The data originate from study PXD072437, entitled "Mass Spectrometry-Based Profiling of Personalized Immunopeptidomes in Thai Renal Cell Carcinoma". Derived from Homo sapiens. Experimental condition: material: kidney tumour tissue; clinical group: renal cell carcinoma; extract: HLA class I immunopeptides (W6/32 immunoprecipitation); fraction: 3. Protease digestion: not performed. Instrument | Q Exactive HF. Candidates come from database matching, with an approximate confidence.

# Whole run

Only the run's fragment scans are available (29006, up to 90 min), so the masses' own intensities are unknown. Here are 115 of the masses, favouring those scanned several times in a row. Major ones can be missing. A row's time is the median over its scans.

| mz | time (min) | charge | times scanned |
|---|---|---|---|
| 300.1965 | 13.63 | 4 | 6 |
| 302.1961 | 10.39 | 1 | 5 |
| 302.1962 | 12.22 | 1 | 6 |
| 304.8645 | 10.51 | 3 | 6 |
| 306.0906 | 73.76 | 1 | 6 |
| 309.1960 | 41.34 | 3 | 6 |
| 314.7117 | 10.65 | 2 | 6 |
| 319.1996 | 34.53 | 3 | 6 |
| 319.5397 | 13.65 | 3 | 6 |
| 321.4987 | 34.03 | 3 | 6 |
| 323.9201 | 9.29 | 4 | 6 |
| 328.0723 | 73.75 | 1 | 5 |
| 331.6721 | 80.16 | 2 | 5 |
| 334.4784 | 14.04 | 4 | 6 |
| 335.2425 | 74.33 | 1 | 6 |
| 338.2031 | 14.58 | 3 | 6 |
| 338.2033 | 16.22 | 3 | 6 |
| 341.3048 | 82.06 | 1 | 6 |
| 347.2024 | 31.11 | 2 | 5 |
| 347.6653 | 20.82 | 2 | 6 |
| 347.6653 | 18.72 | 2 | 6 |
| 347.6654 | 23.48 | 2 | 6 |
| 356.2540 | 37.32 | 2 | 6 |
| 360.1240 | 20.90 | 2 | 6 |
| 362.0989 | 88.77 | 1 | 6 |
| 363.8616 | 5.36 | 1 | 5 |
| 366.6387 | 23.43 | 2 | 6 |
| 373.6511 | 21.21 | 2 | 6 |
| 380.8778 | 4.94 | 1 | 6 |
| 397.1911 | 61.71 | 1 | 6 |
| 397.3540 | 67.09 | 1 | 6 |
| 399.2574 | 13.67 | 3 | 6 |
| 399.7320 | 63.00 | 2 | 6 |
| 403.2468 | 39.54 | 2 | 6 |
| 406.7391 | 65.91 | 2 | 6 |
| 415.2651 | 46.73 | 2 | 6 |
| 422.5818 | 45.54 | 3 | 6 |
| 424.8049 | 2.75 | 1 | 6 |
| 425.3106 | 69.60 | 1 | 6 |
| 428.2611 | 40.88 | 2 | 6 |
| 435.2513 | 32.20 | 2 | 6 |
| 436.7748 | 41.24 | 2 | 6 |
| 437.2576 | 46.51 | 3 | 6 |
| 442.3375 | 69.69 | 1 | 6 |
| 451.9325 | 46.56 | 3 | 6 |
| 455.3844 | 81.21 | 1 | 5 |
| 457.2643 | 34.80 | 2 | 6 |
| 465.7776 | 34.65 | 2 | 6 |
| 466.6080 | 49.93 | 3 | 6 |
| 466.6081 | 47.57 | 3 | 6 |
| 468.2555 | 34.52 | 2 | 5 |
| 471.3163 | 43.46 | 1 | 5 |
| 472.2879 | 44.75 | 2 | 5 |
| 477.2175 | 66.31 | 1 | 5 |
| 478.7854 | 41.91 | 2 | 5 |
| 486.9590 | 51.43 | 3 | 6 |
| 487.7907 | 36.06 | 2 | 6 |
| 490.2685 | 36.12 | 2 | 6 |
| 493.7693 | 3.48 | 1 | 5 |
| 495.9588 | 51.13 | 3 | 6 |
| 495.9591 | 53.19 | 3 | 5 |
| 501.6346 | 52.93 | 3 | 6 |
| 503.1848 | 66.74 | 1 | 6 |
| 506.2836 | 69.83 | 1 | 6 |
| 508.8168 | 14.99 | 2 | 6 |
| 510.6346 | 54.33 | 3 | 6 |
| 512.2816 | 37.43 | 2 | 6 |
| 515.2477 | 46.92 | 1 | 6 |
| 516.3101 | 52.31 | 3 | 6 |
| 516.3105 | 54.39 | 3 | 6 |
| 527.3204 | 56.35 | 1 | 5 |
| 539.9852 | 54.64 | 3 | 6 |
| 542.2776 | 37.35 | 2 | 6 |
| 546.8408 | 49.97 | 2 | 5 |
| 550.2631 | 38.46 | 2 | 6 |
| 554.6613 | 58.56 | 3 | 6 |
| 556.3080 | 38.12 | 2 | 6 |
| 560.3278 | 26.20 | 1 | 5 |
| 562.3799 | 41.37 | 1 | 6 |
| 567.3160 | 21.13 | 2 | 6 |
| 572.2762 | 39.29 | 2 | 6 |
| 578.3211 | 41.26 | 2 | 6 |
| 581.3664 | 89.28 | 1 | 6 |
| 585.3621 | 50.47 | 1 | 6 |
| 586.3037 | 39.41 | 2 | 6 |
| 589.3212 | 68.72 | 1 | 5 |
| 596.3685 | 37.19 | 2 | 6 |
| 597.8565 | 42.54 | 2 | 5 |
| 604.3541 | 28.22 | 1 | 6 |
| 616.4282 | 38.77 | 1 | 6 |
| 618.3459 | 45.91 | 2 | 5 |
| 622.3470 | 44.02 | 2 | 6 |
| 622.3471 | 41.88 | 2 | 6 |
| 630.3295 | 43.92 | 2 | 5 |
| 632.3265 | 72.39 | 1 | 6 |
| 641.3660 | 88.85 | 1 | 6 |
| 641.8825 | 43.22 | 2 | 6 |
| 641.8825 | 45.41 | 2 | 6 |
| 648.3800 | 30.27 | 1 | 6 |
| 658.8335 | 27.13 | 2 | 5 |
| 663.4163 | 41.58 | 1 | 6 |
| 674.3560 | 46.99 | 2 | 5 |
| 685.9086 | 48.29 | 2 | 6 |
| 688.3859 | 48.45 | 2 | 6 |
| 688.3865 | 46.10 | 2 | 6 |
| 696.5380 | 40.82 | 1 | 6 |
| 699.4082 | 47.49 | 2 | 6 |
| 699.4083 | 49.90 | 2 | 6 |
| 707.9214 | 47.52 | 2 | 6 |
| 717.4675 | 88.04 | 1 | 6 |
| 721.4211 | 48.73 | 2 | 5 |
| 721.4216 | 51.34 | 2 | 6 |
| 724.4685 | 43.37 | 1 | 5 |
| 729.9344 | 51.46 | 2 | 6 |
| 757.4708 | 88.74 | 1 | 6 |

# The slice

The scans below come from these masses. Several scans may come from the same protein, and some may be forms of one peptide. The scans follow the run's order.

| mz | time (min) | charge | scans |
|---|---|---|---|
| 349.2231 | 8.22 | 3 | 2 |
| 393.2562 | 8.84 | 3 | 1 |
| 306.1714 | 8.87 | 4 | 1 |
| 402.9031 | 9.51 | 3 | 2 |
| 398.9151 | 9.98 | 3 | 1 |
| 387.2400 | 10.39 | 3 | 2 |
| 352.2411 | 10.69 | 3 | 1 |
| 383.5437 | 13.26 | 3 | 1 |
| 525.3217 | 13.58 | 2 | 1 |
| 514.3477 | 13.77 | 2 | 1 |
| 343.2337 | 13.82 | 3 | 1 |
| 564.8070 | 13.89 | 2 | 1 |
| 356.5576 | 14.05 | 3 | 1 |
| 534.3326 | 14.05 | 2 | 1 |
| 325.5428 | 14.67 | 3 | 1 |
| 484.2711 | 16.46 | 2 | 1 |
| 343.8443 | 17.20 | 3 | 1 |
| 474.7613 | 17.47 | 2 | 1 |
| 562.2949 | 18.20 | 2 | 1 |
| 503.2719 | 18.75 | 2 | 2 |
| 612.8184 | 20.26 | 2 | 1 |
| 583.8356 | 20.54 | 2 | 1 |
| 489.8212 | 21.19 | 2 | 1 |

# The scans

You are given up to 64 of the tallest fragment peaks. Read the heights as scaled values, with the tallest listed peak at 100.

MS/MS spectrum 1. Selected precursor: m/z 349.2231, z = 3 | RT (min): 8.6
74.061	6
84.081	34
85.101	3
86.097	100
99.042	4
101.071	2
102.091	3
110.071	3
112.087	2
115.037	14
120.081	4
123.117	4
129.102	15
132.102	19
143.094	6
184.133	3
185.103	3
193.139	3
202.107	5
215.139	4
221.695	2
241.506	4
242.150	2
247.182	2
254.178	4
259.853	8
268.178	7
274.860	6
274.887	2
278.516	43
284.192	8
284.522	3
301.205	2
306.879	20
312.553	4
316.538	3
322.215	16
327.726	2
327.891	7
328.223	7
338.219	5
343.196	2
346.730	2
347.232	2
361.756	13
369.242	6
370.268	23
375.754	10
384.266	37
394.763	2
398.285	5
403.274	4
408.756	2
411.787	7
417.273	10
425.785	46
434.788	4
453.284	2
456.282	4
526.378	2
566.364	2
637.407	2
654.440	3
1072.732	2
What each peak is: 132.10 -> y1 +L, 398.29 -> b3 +KRL, 526.38 -> b4 +K, 654.44 -> b6 +GA, 327.73 -> b6^2, 384.27 -> b7^2 +L, 215.14 -> y2-CH4SO, 328.22 -> y3-CH4SO, 456.28 -> y5-CH4SO, 268.18 -> b2-NH3, 637.41 -> b6-NH3, 375.75 -> b7-NH3^2, 327.89 -> parent-CH4SO^3, 242.15 -> int GAL, 84.08 -> immonium K-NH3, 86.10 -> immonium L/I, 112.09 -> immonium R-NH3
Hits:
  KRLKGALM(+15.99)L (confident)
From: Apoptotic chromatin condensation inducer in the nucleus (ACIN1, Q9UKV3)

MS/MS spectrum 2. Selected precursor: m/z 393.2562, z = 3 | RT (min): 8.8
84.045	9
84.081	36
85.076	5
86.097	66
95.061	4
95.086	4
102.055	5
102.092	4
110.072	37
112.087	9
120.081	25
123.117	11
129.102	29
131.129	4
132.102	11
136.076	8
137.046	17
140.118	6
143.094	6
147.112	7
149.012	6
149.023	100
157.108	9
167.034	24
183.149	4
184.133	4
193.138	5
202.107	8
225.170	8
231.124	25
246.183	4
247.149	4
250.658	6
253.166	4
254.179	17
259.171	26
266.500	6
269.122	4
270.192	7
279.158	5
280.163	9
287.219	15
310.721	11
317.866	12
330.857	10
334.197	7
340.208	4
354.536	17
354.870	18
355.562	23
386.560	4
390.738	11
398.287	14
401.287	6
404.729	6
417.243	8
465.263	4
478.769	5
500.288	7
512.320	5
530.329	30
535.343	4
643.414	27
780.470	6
What each peak is: 132.10 -> y1 +I, 401.29 -> y3 +RL, 530.33 -> y4 +E, 643.41 -> y5 +L, 780.47 -> y6 +H, 390.74 -> y6^2, 270.19 -> b2 +RL, 398.29 -> b3 +K, 535.34 -> b4 +H, 512.32 -> y4-H2O, 253.17 -> b2-NH3, 259.17 -> b4-H2O^2, 84.05 -> immonium E-H2O, 84.08 -> immonium K-NH3, 86.10 -> immonium L/I, 102.06 -> immonium E, 110.07 -> immonium H, 112.09 -> immonium R-NH3
Hits:
  RLKHLERLI (confident)
From: Germinal-center associated nuclear protein (MCM3AP, O60318)

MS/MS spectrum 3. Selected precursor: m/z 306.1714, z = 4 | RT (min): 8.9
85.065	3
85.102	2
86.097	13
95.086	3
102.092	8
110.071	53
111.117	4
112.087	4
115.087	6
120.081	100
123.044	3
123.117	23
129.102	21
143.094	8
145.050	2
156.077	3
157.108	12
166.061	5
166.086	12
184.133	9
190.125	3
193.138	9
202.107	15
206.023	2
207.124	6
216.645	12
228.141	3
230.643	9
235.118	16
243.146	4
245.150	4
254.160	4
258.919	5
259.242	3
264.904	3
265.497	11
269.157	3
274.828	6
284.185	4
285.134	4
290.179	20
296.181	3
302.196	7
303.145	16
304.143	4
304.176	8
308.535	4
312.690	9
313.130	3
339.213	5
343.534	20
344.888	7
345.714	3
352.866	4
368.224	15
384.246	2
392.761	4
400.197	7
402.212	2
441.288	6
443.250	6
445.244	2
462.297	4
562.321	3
What each peak is: 166.09 -> y1 +F, 303.15 -> y2 +H, 400.20 -> y3 +P, 157.11 -> b2^2 +RR, 230.64 -> b3^2 +F, 304.18 -> b4^2 +F, 368.22 -> b5^2 +K, 274.83 -> b6^3 +S, 352.87 -> b8^3 +PH, 285.13 -> y2-H2O, 296.18 -> b2-NH3, 443.25 -> b3-NH3, 207.12 -> int PH-CO, 235.12 -> int PH, 110.07 -> immonium H, 112.09 -> immonium R-NH3, 120.08 -> immonium F
Hits:
  RRFFKSPHF (confident)
From: Protein DENND6B (DENND6B, Q8NEG7)

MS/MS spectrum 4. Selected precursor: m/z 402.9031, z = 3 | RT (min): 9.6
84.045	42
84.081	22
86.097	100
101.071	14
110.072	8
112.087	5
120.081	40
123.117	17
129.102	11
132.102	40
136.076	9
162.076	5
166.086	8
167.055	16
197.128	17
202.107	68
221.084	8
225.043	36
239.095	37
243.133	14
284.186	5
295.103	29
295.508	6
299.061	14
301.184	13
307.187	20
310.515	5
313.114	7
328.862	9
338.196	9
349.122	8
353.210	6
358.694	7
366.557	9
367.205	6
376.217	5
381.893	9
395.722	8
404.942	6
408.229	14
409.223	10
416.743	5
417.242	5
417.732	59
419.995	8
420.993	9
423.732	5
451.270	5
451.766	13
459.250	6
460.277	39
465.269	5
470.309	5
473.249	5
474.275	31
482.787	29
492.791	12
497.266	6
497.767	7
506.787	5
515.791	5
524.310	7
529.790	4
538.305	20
What each peak is: 132.10 -> y1 +L, 353.21 -> b5^2, 417.73 -> b6^2 +E, 474.28 -> b7^2 +L, 538.31 -> b8^2 +Q, 243.13 -> y2-NH3, 409.22 -> b6-NH3^2, 465.27 -> b7-H2O^2, 529.79 -> b8-NH3^2, 84.05 -> immonium E-H2O, 84.08 -> immonium K-NH3, 86.10 -> immonium L/I, 101.07 -> immonium Q, 112.09 -> immonium R-NH3, 136.08 -> immonium Y
Hits:
  RRKYTELQL (confident)
From: RNA-binding protein 26 (RBM26, Q5T8P6)

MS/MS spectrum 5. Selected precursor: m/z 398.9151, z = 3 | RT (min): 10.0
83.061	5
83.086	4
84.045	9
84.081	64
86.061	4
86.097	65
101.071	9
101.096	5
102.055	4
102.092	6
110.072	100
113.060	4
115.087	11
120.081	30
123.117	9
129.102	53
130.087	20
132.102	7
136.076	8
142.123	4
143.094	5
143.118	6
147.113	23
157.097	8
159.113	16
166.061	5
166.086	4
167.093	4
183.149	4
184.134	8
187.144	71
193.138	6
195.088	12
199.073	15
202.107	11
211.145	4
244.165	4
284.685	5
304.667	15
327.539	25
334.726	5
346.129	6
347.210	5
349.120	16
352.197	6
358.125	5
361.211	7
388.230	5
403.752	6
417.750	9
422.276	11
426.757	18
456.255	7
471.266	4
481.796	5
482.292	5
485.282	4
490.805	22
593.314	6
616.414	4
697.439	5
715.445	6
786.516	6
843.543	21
What each peak is: 147.11 -> y1 +K, 187.14 -> y3^2 +IL, 616.41 -> y5 +SR, 786.52 -> y7 +GL, 843.54 -> y8 +G, 422.28 -> y8^2, 490.81 -> y9^2 +H, 327.54 -> y9^3, 352.20 -> b3 +TIH, 129.10 -> y1-H2O, 130.09 -> y1-NH3, 481.80 -> y9-H2O^2, 482.29 -> y9-NH3^2, 167.09 -> int HG-CO, 195.09 -> int HG, 84.08 -> immonium K-NH3, 86.10 -> immonium L/I, 110.07 -> immonium H
Hits:
  TIHGGLSRILK (confident)
From: 2-oxoglutarate dehydrogenase complex component E1 (OGDH, Q02218)

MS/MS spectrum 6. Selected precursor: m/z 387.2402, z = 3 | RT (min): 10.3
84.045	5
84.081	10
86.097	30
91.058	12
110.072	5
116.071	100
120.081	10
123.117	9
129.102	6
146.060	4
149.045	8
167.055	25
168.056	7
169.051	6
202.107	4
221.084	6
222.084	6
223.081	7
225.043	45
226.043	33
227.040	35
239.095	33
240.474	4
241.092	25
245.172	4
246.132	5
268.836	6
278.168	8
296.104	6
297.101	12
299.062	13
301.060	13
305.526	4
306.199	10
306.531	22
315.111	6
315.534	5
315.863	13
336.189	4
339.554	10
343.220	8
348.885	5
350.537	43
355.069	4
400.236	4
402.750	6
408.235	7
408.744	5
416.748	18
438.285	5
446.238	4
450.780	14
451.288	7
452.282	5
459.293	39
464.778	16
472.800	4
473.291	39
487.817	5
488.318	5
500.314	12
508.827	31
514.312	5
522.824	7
What each peak is: 116.07 -> y1 +P, 416.75 -> b6^2, 473.29 -> b7^2 +L, 522.82 -> b8^2 +V, 408.24 -> b6-NH3^2, 464.78 -> b7-NH3^2, 514.31 -> b8-NH3^2, 86.10 -> immonium L/I
Hits:
  RRYRSLLVP (fairly confident)
From: Cell cycle and apoptosis regulator protein 2 (CCAR2, Q8N163)

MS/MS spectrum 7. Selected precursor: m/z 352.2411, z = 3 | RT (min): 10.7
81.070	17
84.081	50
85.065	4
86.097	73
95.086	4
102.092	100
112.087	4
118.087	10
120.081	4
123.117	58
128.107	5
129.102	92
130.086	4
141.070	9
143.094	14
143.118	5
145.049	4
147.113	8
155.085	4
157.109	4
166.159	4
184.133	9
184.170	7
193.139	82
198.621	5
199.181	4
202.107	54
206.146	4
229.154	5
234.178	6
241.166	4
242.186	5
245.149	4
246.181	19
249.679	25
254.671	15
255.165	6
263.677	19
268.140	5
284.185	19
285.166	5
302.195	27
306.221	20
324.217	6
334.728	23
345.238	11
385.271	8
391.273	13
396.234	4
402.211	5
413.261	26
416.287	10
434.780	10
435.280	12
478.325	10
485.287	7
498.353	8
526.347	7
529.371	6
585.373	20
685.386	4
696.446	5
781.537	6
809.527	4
What each peak is: 118.09 -> y1 +V, 246.18 -> y2 +K, 416.29 -> y4 +GL, 529.37 -> y5 +L, 285.17 -> b2 +RQ, 413.26 -> b3 +K, 526.35 -> b4 +L, 263.68 -> b4^2, 696.45 -> b6 +LG, 809.53 -> b7 +L, 229.15 -> y2-NH3, 268.14 -> b2-NH3, 396.23 -> b3-NH3, 198.62 -> b3-NH3^2, 254.67 -> b4-H2O^2, 255.17 -> b4-NH3^2, 385.27 -> a3, 498.35 -> a4, 781.54 -> a7, 84.08 -> immonium K-NH3, 86.10 -> immonium L/I, 112.09 -> immonium R-NH3
Hits:
  RQKLLGLKV (confident)
From: Ubiquitin-like domain-containing CTD phosphatase 1 (UBLCP1, Q8WVY7)

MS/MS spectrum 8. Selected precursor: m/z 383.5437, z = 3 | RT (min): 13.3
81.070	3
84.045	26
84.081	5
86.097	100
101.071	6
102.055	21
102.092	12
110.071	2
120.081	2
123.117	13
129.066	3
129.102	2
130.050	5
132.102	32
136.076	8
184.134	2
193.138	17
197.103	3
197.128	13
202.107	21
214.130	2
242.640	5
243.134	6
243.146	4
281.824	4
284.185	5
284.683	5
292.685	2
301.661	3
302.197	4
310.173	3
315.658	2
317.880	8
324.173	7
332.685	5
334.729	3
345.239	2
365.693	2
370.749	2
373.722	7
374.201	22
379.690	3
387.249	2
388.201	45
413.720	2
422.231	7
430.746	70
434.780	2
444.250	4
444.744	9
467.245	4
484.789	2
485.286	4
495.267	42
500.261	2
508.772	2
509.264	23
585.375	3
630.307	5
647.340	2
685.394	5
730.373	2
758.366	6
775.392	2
What each peak is: 132.10 -> y1 +I, 214.13 -> b2 +GR, 242.64 -> b4^2 +NR, 647.34 -> b5 +Y, 324.17 -> b5^2, 775.39 -> b6 +Q, 388.20 -> b6^2, 444.74 -> b7^2 +L, 509.26 -> b8^2 +E, 243.13 -> y2-H2O, 197.10 -> b2-NH3, 467.25 -> b4-NH3, 630.31 -> b5-NH3, 315.66 -> b5-NH3^2, 758.37 -> b6-NH3, 379.69 -> b6-NH3^2, 500.26 -> b8-H2O^2, 84.05 -> immonium E-H2O, 86.10 -> immonium L/I, 101.07 -> immonium Q, 102.06 -> immonium E, 136.08 -> immonium Y
Hits:
  GRNRYQLEI (confident)
From: DNA mismatch repair protein Msh6 (MSH6, P52701)

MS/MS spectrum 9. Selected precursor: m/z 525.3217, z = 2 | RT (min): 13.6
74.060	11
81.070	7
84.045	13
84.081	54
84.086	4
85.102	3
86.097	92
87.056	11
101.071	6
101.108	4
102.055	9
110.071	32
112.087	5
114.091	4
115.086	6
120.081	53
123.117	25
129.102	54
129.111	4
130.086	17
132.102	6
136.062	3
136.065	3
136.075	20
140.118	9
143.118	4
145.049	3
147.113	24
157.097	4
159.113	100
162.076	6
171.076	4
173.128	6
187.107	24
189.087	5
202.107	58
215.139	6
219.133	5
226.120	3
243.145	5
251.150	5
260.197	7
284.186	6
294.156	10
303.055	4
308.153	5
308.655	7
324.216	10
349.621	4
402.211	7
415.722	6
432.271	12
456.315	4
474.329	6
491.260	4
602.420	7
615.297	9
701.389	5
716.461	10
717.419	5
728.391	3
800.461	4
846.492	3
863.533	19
What each peak is: 147.11 -> y1 +K, 260.20 -> y2 +L, 474.33 -> y4 +TL, 602.42 -> y5 +K, 716.46 -> y6 +N, 863.53 -> y7 +F, 432.27 -> y7^2, 187.11 -> b2 +SV, 129.10 -> y1-H2O, 130.09 -> y1-NH3, 456.32 -> y4-H2O, 159.11 -> a2, 215.14 -> int TL, 243.15 -> int NK, 491.26 -> int FNKT, 74.06 -> immonium T, 84.08 -> immonium K-NH3, 86.10 -> immonium L/I, 87.06 -> immonium N, 101.11 -> immonium K, 120.08 -> immonium F
Hits:
  SVFNKTLLK (confident)
From: Phospholipase B-like 1 (PLBD1, Q6P4A8)

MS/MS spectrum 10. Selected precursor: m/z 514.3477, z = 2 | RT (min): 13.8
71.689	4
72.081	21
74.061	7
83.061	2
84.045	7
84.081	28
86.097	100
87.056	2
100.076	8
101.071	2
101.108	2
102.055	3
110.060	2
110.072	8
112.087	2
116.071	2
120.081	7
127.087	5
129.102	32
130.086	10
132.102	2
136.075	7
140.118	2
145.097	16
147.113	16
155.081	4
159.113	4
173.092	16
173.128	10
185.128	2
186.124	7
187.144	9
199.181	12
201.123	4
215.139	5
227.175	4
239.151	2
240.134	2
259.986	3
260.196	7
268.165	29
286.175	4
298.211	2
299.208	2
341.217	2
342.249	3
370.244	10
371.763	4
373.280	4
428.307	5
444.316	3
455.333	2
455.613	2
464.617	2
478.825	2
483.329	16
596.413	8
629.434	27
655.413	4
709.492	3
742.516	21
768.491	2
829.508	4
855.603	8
What each peak is: 147.11 -> y1 +K, 260.20 -> y2 +I, 373.28 -> y3 +I, 444.32 -> y4 +A, 629.43 -> y6 +GK, 742.52 -> y7 +I, 371.76 -> y7^2, 855.60 -> y8 +L, 428.31 -> y8^2, 478.83 -> y9^2 +T, 173.09 -> b2 +AT, 286.18 -> b3 +L, 655.41 -> b7, 768.49 -> b8 +I, 129.10 -> y1-H2O, 130.09 -> y1-NH3, 155.08 -> b2-H2O, 268.17 -> b3-H2O, 145.10 -> a2, 185.13 -> int AI, 186.12 -> int GK, 187.14 -> int TL-CO, 199.18 -> int LI-CO, 215.14 -> int TL, 227.18 -> int LI, 298.21 -> int AII, 299.21 -> int IGK, 370.24 -> int IGKA, 74.06 -> immonium T, 84.08 -> immonium K-NH3, 86.10 -> immonium L/I, 101.11 -> immonium K
Hits:
  ATLIGKAIIK (confident)
From: Vacuole membrane protein 1 (VMP1, Q96GC9)

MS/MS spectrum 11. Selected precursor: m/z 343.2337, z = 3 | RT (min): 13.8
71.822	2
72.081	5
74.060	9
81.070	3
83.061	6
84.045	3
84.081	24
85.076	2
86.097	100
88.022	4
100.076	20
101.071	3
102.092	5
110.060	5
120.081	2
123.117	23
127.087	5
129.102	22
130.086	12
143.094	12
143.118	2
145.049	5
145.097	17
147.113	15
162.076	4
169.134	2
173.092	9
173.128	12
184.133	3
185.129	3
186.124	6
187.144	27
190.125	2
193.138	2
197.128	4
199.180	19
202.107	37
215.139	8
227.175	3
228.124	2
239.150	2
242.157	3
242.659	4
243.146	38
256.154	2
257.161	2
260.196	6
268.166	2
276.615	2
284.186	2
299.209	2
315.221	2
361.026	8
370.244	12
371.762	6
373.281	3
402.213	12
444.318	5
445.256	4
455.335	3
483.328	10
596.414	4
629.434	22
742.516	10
The same neutral mass as scan 10, in a different charge state and at about the same time. The peaks in common include scan 10's b2, y1, y2, y3, y4, y6, y7 and y7^2.
What each peak is: 147.11 -> y1 +K, 74.06 -> y1^2, 260.20 -> y2 +I, 373.28 -> y3 +I, 187.14 -> y3^2, 444.32 -> y4 +A, 629.43 -> y6 +GK, 315.22 -> y6^2, 742.52 -> y7 +I, 371.76 -> y7^2, 173.09 -> b2 +AT, 129.10 -> y1-H2O, 130.09 -> y1-NH3, 268.17 -> b3-H2O, 145.10 -> a2, 257.16 -> int GKA, 299.21 -> int IGK, 370.24 -> int IGKA, 84.08 -> immonium K-NH3, 86.10 -> immonium L/I
Hits:
  ATLIGKAIIK (confident)
From: Vacuole membrane protein 1 (VMP1, Q96GC9)

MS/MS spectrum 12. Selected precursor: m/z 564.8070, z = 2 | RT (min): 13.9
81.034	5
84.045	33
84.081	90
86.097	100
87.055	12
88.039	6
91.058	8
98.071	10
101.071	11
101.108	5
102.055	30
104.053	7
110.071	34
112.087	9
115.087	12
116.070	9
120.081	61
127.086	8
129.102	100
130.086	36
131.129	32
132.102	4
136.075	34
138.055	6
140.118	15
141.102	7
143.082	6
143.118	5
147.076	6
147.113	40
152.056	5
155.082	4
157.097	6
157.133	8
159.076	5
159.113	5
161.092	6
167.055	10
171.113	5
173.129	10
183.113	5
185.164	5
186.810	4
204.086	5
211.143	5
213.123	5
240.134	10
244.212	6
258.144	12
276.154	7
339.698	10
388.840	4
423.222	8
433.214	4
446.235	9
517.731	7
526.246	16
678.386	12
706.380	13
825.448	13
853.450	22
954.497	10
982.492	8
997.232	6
What each peak is: 147.11 -> y1 +K, 276.15 -> y2 +E, 423.22 -> y3 +F, 446.24 -> b4, 706.38 -> b6 +FI, 853.45 -> b7 +F, 982.49 -> b8 +E, 129.10 -> y1-H2O, 130.09 -> y1-NH3, 258.14 -> y2-H2O, 161.09 -> a2, 678.39 -> a6, 954.50 -> a8, 84.05 -> immonium E-H2O, 84.08 -> immonium K-NH3, 86.10 -> immonium L/I, 101.11 -> immonium K, 102.06 -> immonium E, 112.09 -> immonium R-NH3, 120.08 -> immonium F
Hits:
  STTRFIFEK (confident)
From: Ankyrin repeat and LEM domain-containing protein 2 (ANKLE2, Q86XL3)

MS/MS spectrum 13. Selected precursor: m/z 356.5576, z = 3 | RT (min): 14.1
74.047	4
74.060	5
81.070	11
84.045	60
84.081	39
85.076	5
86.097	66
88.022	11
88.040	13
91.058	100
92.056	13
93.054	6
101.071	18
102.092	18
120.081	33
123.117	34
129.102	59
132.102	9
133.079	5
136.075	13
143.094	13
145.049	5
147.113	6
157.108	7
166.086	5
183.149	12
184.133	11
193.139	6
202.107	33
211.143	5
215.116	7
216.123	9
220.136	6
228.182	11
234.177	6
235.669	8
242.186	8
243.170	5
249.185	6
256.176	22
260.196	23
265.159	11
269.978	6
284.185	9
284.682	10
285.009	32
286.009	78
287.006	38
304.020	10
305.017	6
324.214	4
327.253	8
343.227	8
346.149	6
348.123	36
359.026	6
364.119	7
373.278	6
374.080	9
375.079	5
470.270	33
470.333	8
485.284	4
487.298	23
What each peak is: 132.10 -> y1 +L, 260.20 -> y2 +K, 373.28 -> y3 +L, 470.33 -> y4 +P, 235.67 -> y4^2, 256.18 -> b2 +RV, 470.27 -> b4 +VD, 242.19 -> y2-H2O, 243.17 -> y2-NH3, 120.08 -> b2-NH3^2, 228.18 -> a2, 327.25 -> a3, 84.05 -> immonium Q-NH3, 84.08 -> immonium K-NH3, 86.10 -> immonium L/I, 88.04 -> immonium D, 101.07 -> immonium Q
Hits:
  RVVDQPLKL (confident)
From: Parafibromin (CDC73, Q6P1J9)

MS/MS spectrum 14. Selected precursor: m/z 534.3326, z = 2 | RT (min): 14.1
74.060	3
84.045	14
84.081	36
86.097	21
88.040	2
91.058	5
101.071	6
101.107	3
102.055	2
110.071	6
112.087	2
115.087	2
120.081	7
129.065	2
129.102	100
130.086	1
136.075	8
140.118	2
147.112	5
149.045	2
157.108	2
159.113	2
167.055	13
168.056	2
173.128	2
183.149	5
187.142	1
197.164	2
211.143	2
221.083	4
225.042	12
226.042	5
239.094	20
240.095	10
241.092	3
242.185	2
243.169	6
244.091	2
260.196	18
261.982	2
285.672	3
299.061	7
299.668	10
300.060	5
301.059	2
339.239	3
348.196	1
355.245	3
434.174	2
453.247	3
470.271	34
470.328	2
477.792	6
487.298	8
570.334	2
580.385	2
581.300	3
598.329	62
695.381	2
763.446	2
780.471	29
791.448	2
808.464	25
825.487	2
Same neutral mass as scan 13, at another charge and at about the same time. Recurring here: that scan's b4, y2 and y4.
What each peak is: 260.20 -> y2 +KL, 470.33 -> y4 +PL, 355.25 -> b3 +RVV, 470.27 -> b4 +D, 598.33 -> b5 +Q, 299.67 -> b5^2, 695.38 -> b6 +P, 348.20 -> b6^2, 808.46 -> b7 +L, 242.19 -> y2-H2O, 243.17 -> y2-NH3, 453.25 -> b4-NH3, 581.30 -> b5-NH3, 570.33 -> a5, 780.47 -> a7, 339.24 -> int PLK, 84.05 -> immonium Q-NH3, 84.08 -> immonium K-NH3, 86.10 -> immonium L/I, 88.04 -> immonium D, 101.07 -> immonium Q, 101.11 -> immonium K, 112.09 -> immonium R-NH3
Hits:
  RVVDQPLKL (confident)
From: Parafibromin (CDC73, Q6P1J9)

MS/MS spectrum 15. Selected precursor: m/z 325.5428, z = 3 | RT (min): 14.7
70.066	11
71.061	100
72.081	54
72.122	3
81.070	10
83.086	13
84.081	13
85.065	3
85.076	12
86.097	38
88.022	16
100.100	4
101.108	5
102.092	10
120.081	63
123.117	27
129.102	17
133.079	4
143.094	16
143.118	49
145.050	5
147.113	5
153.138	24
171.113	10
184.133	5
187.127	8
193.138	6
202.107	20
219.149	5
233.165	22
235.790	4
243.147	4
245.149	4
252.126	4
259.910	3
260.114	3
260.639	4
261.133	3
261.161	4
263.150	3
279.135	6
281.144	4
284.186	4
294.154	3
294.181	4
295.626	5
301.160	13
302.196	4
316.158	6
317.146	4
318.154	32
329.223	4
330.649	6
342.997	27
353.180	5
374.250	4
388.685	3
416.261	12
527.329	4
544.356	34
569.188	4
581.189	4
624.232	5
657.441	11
What each peak is: 147.11 -> y1 +K, 374.25 -> y3 +AR, 544.36 -> y5 +GL, 657.44 -> y6 +L, 329.22 -> y6^2, 171.11 -> b2 +AV, 129.10 -> y1-H2O, 527.33 -> y5-NH3, 143.12 -> a2, 72.08 -> immonium V, 84.08 -> immonium K-NH3, 86.10 -> immonium L/I, 101.11 -> immonium K, 120.08 -> immonium F
Hits:
  AVFLGLARK (fairly confident)
From: Farnesyl pyrophosphate synthase (FDPS, P14324)

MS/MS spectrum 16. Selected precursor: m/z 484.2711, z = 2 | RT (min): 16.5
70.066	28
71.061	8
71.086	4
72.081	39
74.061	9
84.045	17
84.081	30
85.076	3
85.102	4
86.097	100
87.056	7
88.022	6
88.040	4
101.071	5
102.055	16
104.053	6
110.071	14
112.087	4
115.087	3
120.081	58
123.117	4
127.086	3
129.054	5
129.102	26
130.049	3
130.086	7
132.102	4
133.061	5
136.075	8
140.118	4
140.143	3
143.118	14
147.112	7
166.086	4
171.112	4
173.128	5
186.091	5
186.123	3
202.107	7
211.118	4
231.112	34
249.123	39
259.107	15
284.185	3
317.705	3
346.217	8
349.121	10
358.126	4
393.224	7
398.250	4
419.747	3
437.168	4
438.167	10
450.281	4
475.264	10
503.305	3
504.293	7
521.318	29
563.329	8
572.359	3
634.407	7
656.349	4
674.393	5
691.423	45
What each peak is: 147.11 -> y1 +K, 450.28 -> y3 +RF, 521.32 -> y4 +A, 634.41 -> y5 +L, 317.71 -> y5^2, 691.42 -> y6 +G, 346.22 -> y6^2, 419.75 -> y7^2 +F, 129.10 -> y1-H2O, 130.09 -> y1-NH3, 503.31 -> y4-H2O, 504.29 -> y4-NH3, 674.39 -> y6-NH3, 259.11 -> b2-H2O, 656.35 -> b6-H2O, 102.06 -> a1, 249.12 -> a2, 475.26 -> parent-H2O^2, 143.12 -> int GL-CO, 171.11 -> int GL, 398.25 -> int GLAR, 84.05 -> immonium E-H2O, 84.08 -> immonium K-NH3, 86.10 -> immonium L/I, 112.09 -> immonium R-NH3, 120.08 -> immonium F
Hits:
  EFGLARFK (confident)
From: PRELI domain-containing protein 1, mitochondrial (PRELID1, Q9Y255)

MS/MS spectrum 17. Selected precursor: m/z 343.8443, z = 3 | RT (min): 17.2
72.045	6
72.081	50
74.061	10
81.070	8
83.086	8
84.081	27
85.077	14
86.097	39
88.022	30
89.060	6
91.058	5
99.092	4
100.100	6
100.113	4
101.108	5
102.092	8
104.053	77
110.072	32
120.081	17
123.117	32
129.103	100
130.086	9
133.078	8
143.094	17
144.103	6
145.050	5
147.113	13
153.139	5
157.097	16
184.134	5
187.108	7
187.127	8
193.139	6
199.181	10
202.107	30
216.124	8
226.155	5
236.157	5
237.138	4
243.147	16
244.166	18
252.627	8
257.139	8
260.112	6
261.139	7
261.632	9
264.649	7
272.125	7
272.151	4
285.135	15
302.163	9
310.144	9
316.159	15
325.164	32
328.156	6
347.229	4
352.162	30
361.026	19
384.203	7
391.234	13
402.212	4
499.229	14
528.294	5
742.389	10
What each peak is: 147.11 -> y1 +K, 74.06 -> y1^2, 244.17 -> y2 +P, 391.23 -> y3 +F, 528.29 -> y4 +H, 264.65 -> y4^2, 742.39 -> y6 +DV, 129.10 -> y1-H2O, 130.09 -> y1-NH3, 226.16 -> y2-H2O, 272.13 -> int GVD, 352.16 -> int DVH, 384.20 -> int VHF, 499.23 -> int DVHF, 72.08 -> immonium V, 84.08 -> immonium K-NH3, 101.11 -> immonium K, 104.05 -> immonium M, 110.07 -> immonium H, 120.08 -> immonium F
Hits:
  MGVDVHFPK (confident)
From: Neuroblast differentiation-associated protein AHNAK (AHNAK, Q09666)

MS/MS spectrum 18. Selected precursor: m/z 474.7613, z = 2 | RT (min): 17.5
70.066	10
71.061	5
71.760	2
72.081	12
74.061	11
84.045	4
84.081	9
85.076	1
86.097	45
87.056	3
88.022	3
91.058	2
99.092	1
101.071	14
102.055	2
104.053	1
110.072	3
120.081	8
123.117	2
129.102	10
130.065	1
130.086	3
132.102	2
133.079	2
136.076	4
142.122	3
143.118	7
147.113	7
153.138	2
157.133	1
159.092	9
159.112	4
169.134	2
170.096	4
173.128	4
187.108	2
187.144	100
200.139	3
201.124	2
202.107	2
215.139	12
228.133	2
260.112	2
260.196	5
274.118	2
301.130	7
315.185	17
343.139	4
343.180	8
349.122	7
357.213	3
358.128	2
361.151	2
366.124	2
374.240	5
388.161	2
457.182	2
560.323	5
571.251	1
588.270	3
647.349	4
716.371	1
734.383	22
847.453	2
What each peak is: 147.11 -> y1 +K, 260.20 -> y2 +L, 374.24 -> y3 +N, 560.32 -> y4 +W, 647.35 -> y5 +S, 734.38 -> y6 +S, 215.14 -> b2 +TL, 129.10 -> y1-H2O, 130.09 -> y1-NH3, 357.21 -> y3-NH3, 716.37 -> y6-H2O, 74.06 -> a1, 187.14 -> a2, 173.13 -> int LS-CO, 200.14 -> int NL-CO, 201.12 -> int LS, 228.13 -> int NL, 274.12 -> int SW, 301.13 -> int WN, 343.14 -> int SSW-H2O, 361.15 -> int SSW, 388.16 -> int SWN, 84.08 -> immonium K-NH3, 86.10 -> immonium L/I, 87.06 -> immonium N, 159.09 -> immonium W
Hits:
  TLSSWNLK (confident)
From: Putative inactive carbonic anhydrase 5B-like protein (CA5BP1, Q8WTZ4)

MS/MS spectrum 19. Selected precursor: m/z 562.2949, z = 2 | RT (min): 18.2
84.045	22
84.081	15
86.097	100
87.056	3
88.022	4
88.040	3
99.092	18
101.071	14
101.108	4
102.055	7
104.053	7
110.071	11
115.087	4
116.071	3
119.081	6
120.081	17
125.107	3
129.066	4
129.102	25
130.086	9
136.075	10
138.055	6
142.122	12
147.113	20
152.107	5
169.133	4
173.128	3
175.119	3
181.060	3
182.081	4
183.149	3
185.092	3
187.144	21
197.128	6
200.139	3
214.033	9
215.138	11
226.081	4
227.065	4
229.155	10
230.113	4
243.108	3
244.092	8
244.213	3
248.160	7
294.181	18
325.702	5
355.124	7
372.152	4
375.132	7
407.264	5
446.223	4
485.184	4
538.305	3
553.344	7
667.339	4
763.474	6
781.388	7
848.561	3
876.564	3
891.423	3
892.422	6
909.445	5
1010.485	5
What each peak is: 147.11 -> y1 +K, 294.18 -> y2 +F, 407.26 -> y3 +I, 538.31 -> y4 +M, 667.34 -> y5 +E, 781.39 -> y6 +N, 909.45 -> y7 +Q, 1010.49 -> y8 +T, 215.14 -> b2 +LT, 129.10 -> y1-H2O, 130.09 -> y1-NH3, 892.42 -> y7-NH3, 446.22 -> y7-H2O^2, 197.13 -> b2-H2O, 187.14 -> a2, 226.08 -> int NE-H2O, 230.11 -> int TQ, 243.11 -> int QN, 244.09 -> int NE, 372.15 -> int QNE, 375.13 -> int NEM, 84.05 -> immonium E-H2O, 84.08 -> immonium K-NH3, 86.10 -> immonium L/I, 87.06 -> immonium N, 101.07 -> immonium Q, 101.11 -> immonium K, 102.06 -> immonium E, 104.05 -> immonium M, 120.08 -> immonium F
Hits:
  LTQNEMIFK (confident)
From: Probable phospholipid-transporting ATPase IIA (ATP9A, O75110) (or a close relative)

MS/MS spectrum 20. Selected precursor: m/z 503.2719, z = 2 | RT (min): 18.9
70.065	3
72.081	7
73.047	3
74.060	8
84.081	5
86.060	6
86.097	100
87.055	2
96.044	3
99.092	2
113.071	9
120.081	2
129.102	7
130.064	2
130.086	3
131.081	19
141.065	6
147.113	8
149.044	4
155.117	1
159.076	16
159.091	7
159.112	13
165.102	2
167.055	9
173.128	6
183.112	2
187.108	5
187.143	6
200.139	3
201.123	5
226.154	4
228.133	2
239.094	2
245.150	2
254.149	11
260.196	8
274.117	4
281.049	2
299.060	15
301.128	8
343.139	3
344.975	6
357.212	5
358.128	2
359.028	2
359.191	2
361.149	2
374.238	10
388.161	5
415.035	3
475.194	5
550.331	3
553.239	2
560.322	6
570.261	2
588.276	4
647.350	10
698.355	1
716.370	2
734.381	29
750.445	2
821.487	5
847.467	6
Against scan 18, this peptide measures about 57.02 Da heavier. The peaks in common include scan 18's y1, y2, y3, y4, y5 and y6.
What each peak is: 147.11 -> y1 +K, 260.20 -> y2 +L, 374.24 -> y3 +N, 560.32 -> y4 +W, 647.35 -> y5 +S, 734.38 -> y6 +S, 847.47 -> y7 +L, 159.08 -> b2 +GT, 359.19 -> b4 +LS, 129.10 -> y1-H2O, 130.09 -> y1-NH3, 357.21 -> y3-NH3, 716.37 -> y6-H2O, 141.07 -> b2-H2O, 254.15 -> b3-H2O, 131.08 -> a2, 173.13 -> int LS-CO, 183.11 -> int LS-H2O, 200.14 -> int NL-CO, 201.12 -> int LS, 228.13 -> int NL, 274.12 -> int SW, 301.13 -> int WN, 343.14 -> int SSW-H2O, 361.15 -> int SSW, 388.16 -> int SWN, 475.19 -> int SSWN, 74.06 -> immonium T, 84.08 -> immonium K-NH3, 86.10 -> immonium L/I, 87.06 -> immonium N, 159.09 -> immonium W
Hits:
  GTLSSWNLK (confident)
From: Putative inactive carbonic anhydrase 5B-like protein (CA5BP1, Q8WTZ4)

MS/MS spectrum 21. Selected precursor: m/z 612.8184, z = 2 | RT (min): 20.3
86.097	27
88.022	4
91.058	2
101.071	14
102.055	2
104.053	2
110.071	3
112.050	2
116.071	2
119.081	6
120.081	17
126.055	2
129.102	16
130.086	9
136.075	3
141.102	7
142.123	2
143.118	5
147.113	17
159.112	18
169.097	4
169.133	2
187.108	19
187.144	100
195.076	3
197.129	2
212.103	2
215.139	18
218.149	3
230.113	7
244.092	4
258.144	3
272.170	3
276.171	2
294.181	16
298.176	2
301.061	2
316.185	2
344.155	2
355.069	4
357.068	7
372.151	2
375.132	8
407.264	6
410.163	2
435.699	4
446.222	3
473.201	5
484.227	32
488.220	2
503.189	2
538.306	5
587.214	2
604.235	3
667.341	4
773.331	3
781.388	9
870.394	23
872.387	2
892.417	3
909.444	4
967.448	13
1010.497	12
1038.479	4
Against scan 19, the neutral mass is about 101.05 Da heavier. Recurring here: that scan's y1, y2, y3, y4, y5, y6, y7 and y8. Moved by the same mass: that scan's b2 to 316.19 (b3 here).
What each peak is: 147.11 -> y1 +K, 294.18 -> y2 +F, 407.26 -> y3 +I, 538.31 -> y4 +M, 667.34 -> y5 +E, 781.39 -> y6 +N, 909.44 -> y7 +Q, 1010.50 -> y8 +T, 215.14 -> b2 +TL, 316.19 -> b3 +T, 129.10 -> y1-H2O, 130.09 -> y1-NH3, 276.17 -> y2-H2O, 892.42 -> y7-NH3, 446.22 -> y7-H2O^2, 197.13 -> b2-H2O, 298.18 -> b3-H2O, 187.14 -> a2, 212.10 -> int TQ-H2O, 230.11 -> int TQ, 244.09 -> int NE, 344.16 -> int TQN, 372.15 -> int QNE, 375.13 -> int NEM, 473.20 -> int TQNE, 488.22 -> int NEMI, 503.19 -> int QNEM, 86.10 -> immonium L/I, 101.07 -> immonium Q, 102.06 -> immonium E, 104.05 -> immonium M, 120.08 -> immonium F
Hits:
  TLTQNEMIFK (confident)
From: Probable phospholipid-transporting ATPase IIA (ATP9A, O75110) (or a close relative)

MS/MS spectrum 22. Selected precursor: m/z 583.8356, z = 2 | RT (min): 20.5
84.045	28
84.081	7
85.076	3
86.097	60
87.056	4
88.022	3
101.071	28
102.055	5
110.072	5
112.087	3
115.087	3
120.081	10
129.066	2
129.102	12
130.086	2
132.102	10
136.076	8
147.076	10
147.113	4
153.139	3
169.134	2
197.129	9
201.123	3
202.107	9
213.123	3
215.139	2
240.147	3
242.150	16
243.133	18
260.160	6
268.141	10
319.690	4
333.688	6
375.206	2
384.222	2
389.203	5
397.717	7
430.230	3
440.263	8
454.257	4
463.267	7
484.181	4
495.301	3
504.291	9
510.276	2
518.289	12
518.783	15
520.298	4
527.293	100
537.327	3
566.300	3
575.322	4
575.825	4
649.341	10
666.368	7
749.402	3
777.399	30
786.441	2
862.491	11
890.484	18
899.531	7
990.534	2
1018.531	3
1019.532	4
What each peak is: 132.10 -> y1 +L, 260.16 -> y2 +Q, 786.44 -> y6, 899.53 -> y7 +L, 268.14 -> b2 +(-17.03)-QR, 537.33 -> b4 +LR, 666.37 -> b5 +E, 333.69 -> b5^2, 397.72 -> b6^2 +Q, 454.26 -> b7^2 +L, 518.29 -> b8^2 +Q, 242.15 -> y2-H2O, 243.13 -> y2-NH3, 520.30 -> b4-NH3, 649.34 -> b5-NH3, 777.40 -> b6-NH3, 389.20 -> b6-NH3^2, 890.48 -> b7-NH3, 84.05 -> a1, 240.15 -> a2, 575.32 -> parent-NH3^2, 527.29 -> int LREQ, 86.10 -> immonium L/I, 101.07 -> immonium Q, 102.06 -> immonium E, 112.09 -> immonium R-NH3, 575.83 -> parent-NH3^2+i
Hits:
  (-17.03)-QRLREQLQL (confident)
From: Plectin (PLEC, Q15149)

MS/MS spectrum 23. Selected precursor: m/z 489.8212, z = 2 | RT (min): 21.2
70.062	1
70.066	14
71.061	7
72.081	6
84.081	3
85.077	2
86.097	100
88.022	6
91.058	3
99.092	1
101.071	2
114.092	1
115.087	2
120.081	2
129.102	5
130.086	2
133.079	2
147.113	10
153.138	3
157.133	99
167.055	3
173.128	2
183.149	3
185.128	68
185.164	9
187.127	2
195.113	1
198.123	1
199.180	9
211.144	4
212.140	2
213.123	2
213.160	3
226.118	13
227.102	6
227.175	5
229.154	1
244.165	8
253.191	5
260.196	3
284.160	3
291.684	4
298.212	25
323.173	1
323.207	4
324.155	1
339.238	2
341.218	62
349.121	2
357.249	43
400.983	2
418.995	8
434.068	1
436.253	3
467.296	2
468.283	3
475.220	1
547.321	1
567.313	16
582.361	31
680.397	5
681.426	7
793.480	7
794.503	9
What each peak is: 213.12 -> y2 +PP, 341.22 -> y3 +K, 681.43 -> y6 +NII, 185.13 -> b2 +AL, 298.21 -> b3 +I, 195.11 -> y2-H2O, 323.21 -> y3-H2O, 157.13 -> a2, 199.18 -> int LI-CO, 227.18 -> int LI, 339.24 -> int IKP, 70.07 -> immonium P, 84.08 -> immonium K-NH3, 86.10 -> immonium L/I
Hits:
  ALINIIKPP (tentative)
  ILALPNPIK (doubtful)
Another sequence also explains some of the peaks.
From: E3 ubiquitin-protein ligase RNF213 (RNF213, Q63HN8), if the peptide is right

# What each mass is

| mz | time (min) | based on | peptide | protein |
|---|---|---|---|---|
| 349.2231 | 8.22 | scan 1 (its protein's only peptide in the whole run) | KRLKGALM(+15.99)L | ACIN1 (rests on one peptide) |
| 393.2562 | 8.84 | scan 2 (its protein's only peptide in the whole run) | RLKHLERLI | MCM3AP (rests on one peptide) |
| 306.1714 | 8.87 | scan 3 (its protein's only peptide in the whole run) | RRFFKSPHF | DENND6B (rests on one peptide) |
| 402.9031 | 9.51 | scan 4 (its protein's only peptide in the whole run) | RRKYTELQL | RBM26 (rests on one peptide) |
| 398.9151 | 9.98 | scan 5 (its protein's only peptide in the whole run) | TIHGGLSRILK | OGDH (rests on one peptide) |
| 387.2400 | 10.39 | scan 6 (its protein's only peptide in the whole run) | RRYRSLLVP | CCAR2 (rests on one peptide) |
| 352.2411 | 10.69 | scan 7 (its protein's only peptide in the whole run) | RQKLLGLKV | UBLCP1 (rests on one peptide) |
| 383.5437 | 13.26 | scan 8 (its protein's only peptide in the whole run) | GRNRYQLEI | MSH6 (rests on one peptide) |
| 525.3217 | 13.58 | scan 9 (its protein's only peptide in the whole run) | SVFNKTLLK | PLBD1 (rests on one peptide) |
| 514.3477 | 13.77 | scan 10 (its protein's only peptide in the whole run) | ATLIGKAIIK | VMP1 (rests on one peptide) |
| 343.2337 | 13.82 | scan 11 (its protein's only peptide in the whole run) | ATLIGKAIIK | VMP1 (rests on one peptide) |
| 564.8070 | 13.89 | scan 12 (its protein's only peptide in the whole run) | STTRFIFEK | ANKLE2 (rests on one peptide) |
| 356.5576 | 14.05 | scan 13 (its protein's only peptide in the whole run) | RVVDQPLKL | CDC73 (rests on one peptide) |
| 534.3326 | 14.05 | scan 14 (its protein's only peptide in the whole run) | RVVDQPLKL | CDC73 (rests on one peptide) |
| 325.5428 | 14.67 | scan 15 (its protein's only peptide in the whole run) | AVFLGLARK | FDPS (rests on one peptide) |
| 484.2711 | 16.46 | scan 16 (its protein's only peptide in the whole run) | EFGLARFK | PRELID1 (rests on one peptide) |
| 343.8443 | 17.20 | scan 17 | MGVDVHFPK | AHNAK |
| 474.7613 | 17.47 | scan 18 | TLSSWNLK | CA5BP1 |
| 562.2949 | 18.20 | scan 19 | LTQNEMIFK | ATP9A (or a close relative) |
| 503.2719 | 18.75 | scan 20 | GTLSSWNLK | CA5BP1 |
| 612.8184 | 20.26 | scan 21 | TLTQNEMIFK | ATP9A (or a close relative) |
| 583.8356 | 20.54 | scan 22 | (-17.03)-QRLREQLQL | PLEC |
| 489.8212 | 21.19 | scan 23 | ALINIIKPP (only a guess) | RNF213, if the peptide is right |

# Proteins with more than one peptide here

- Scans 18 and 20: 2 peptides of Putative inactive carbonic anhydrase 5B-like protein (CA5BP1, Q8WTZ4). These scans cover residues 13-21 of its 195 residues.
- Scans 19 and 21: 2 peptides of Probable phospholipid-transporting ATPase IIA (ATP9A, O75110). These scans cover residues 395-404 of its 1047 residues. Each could also come from a close relative.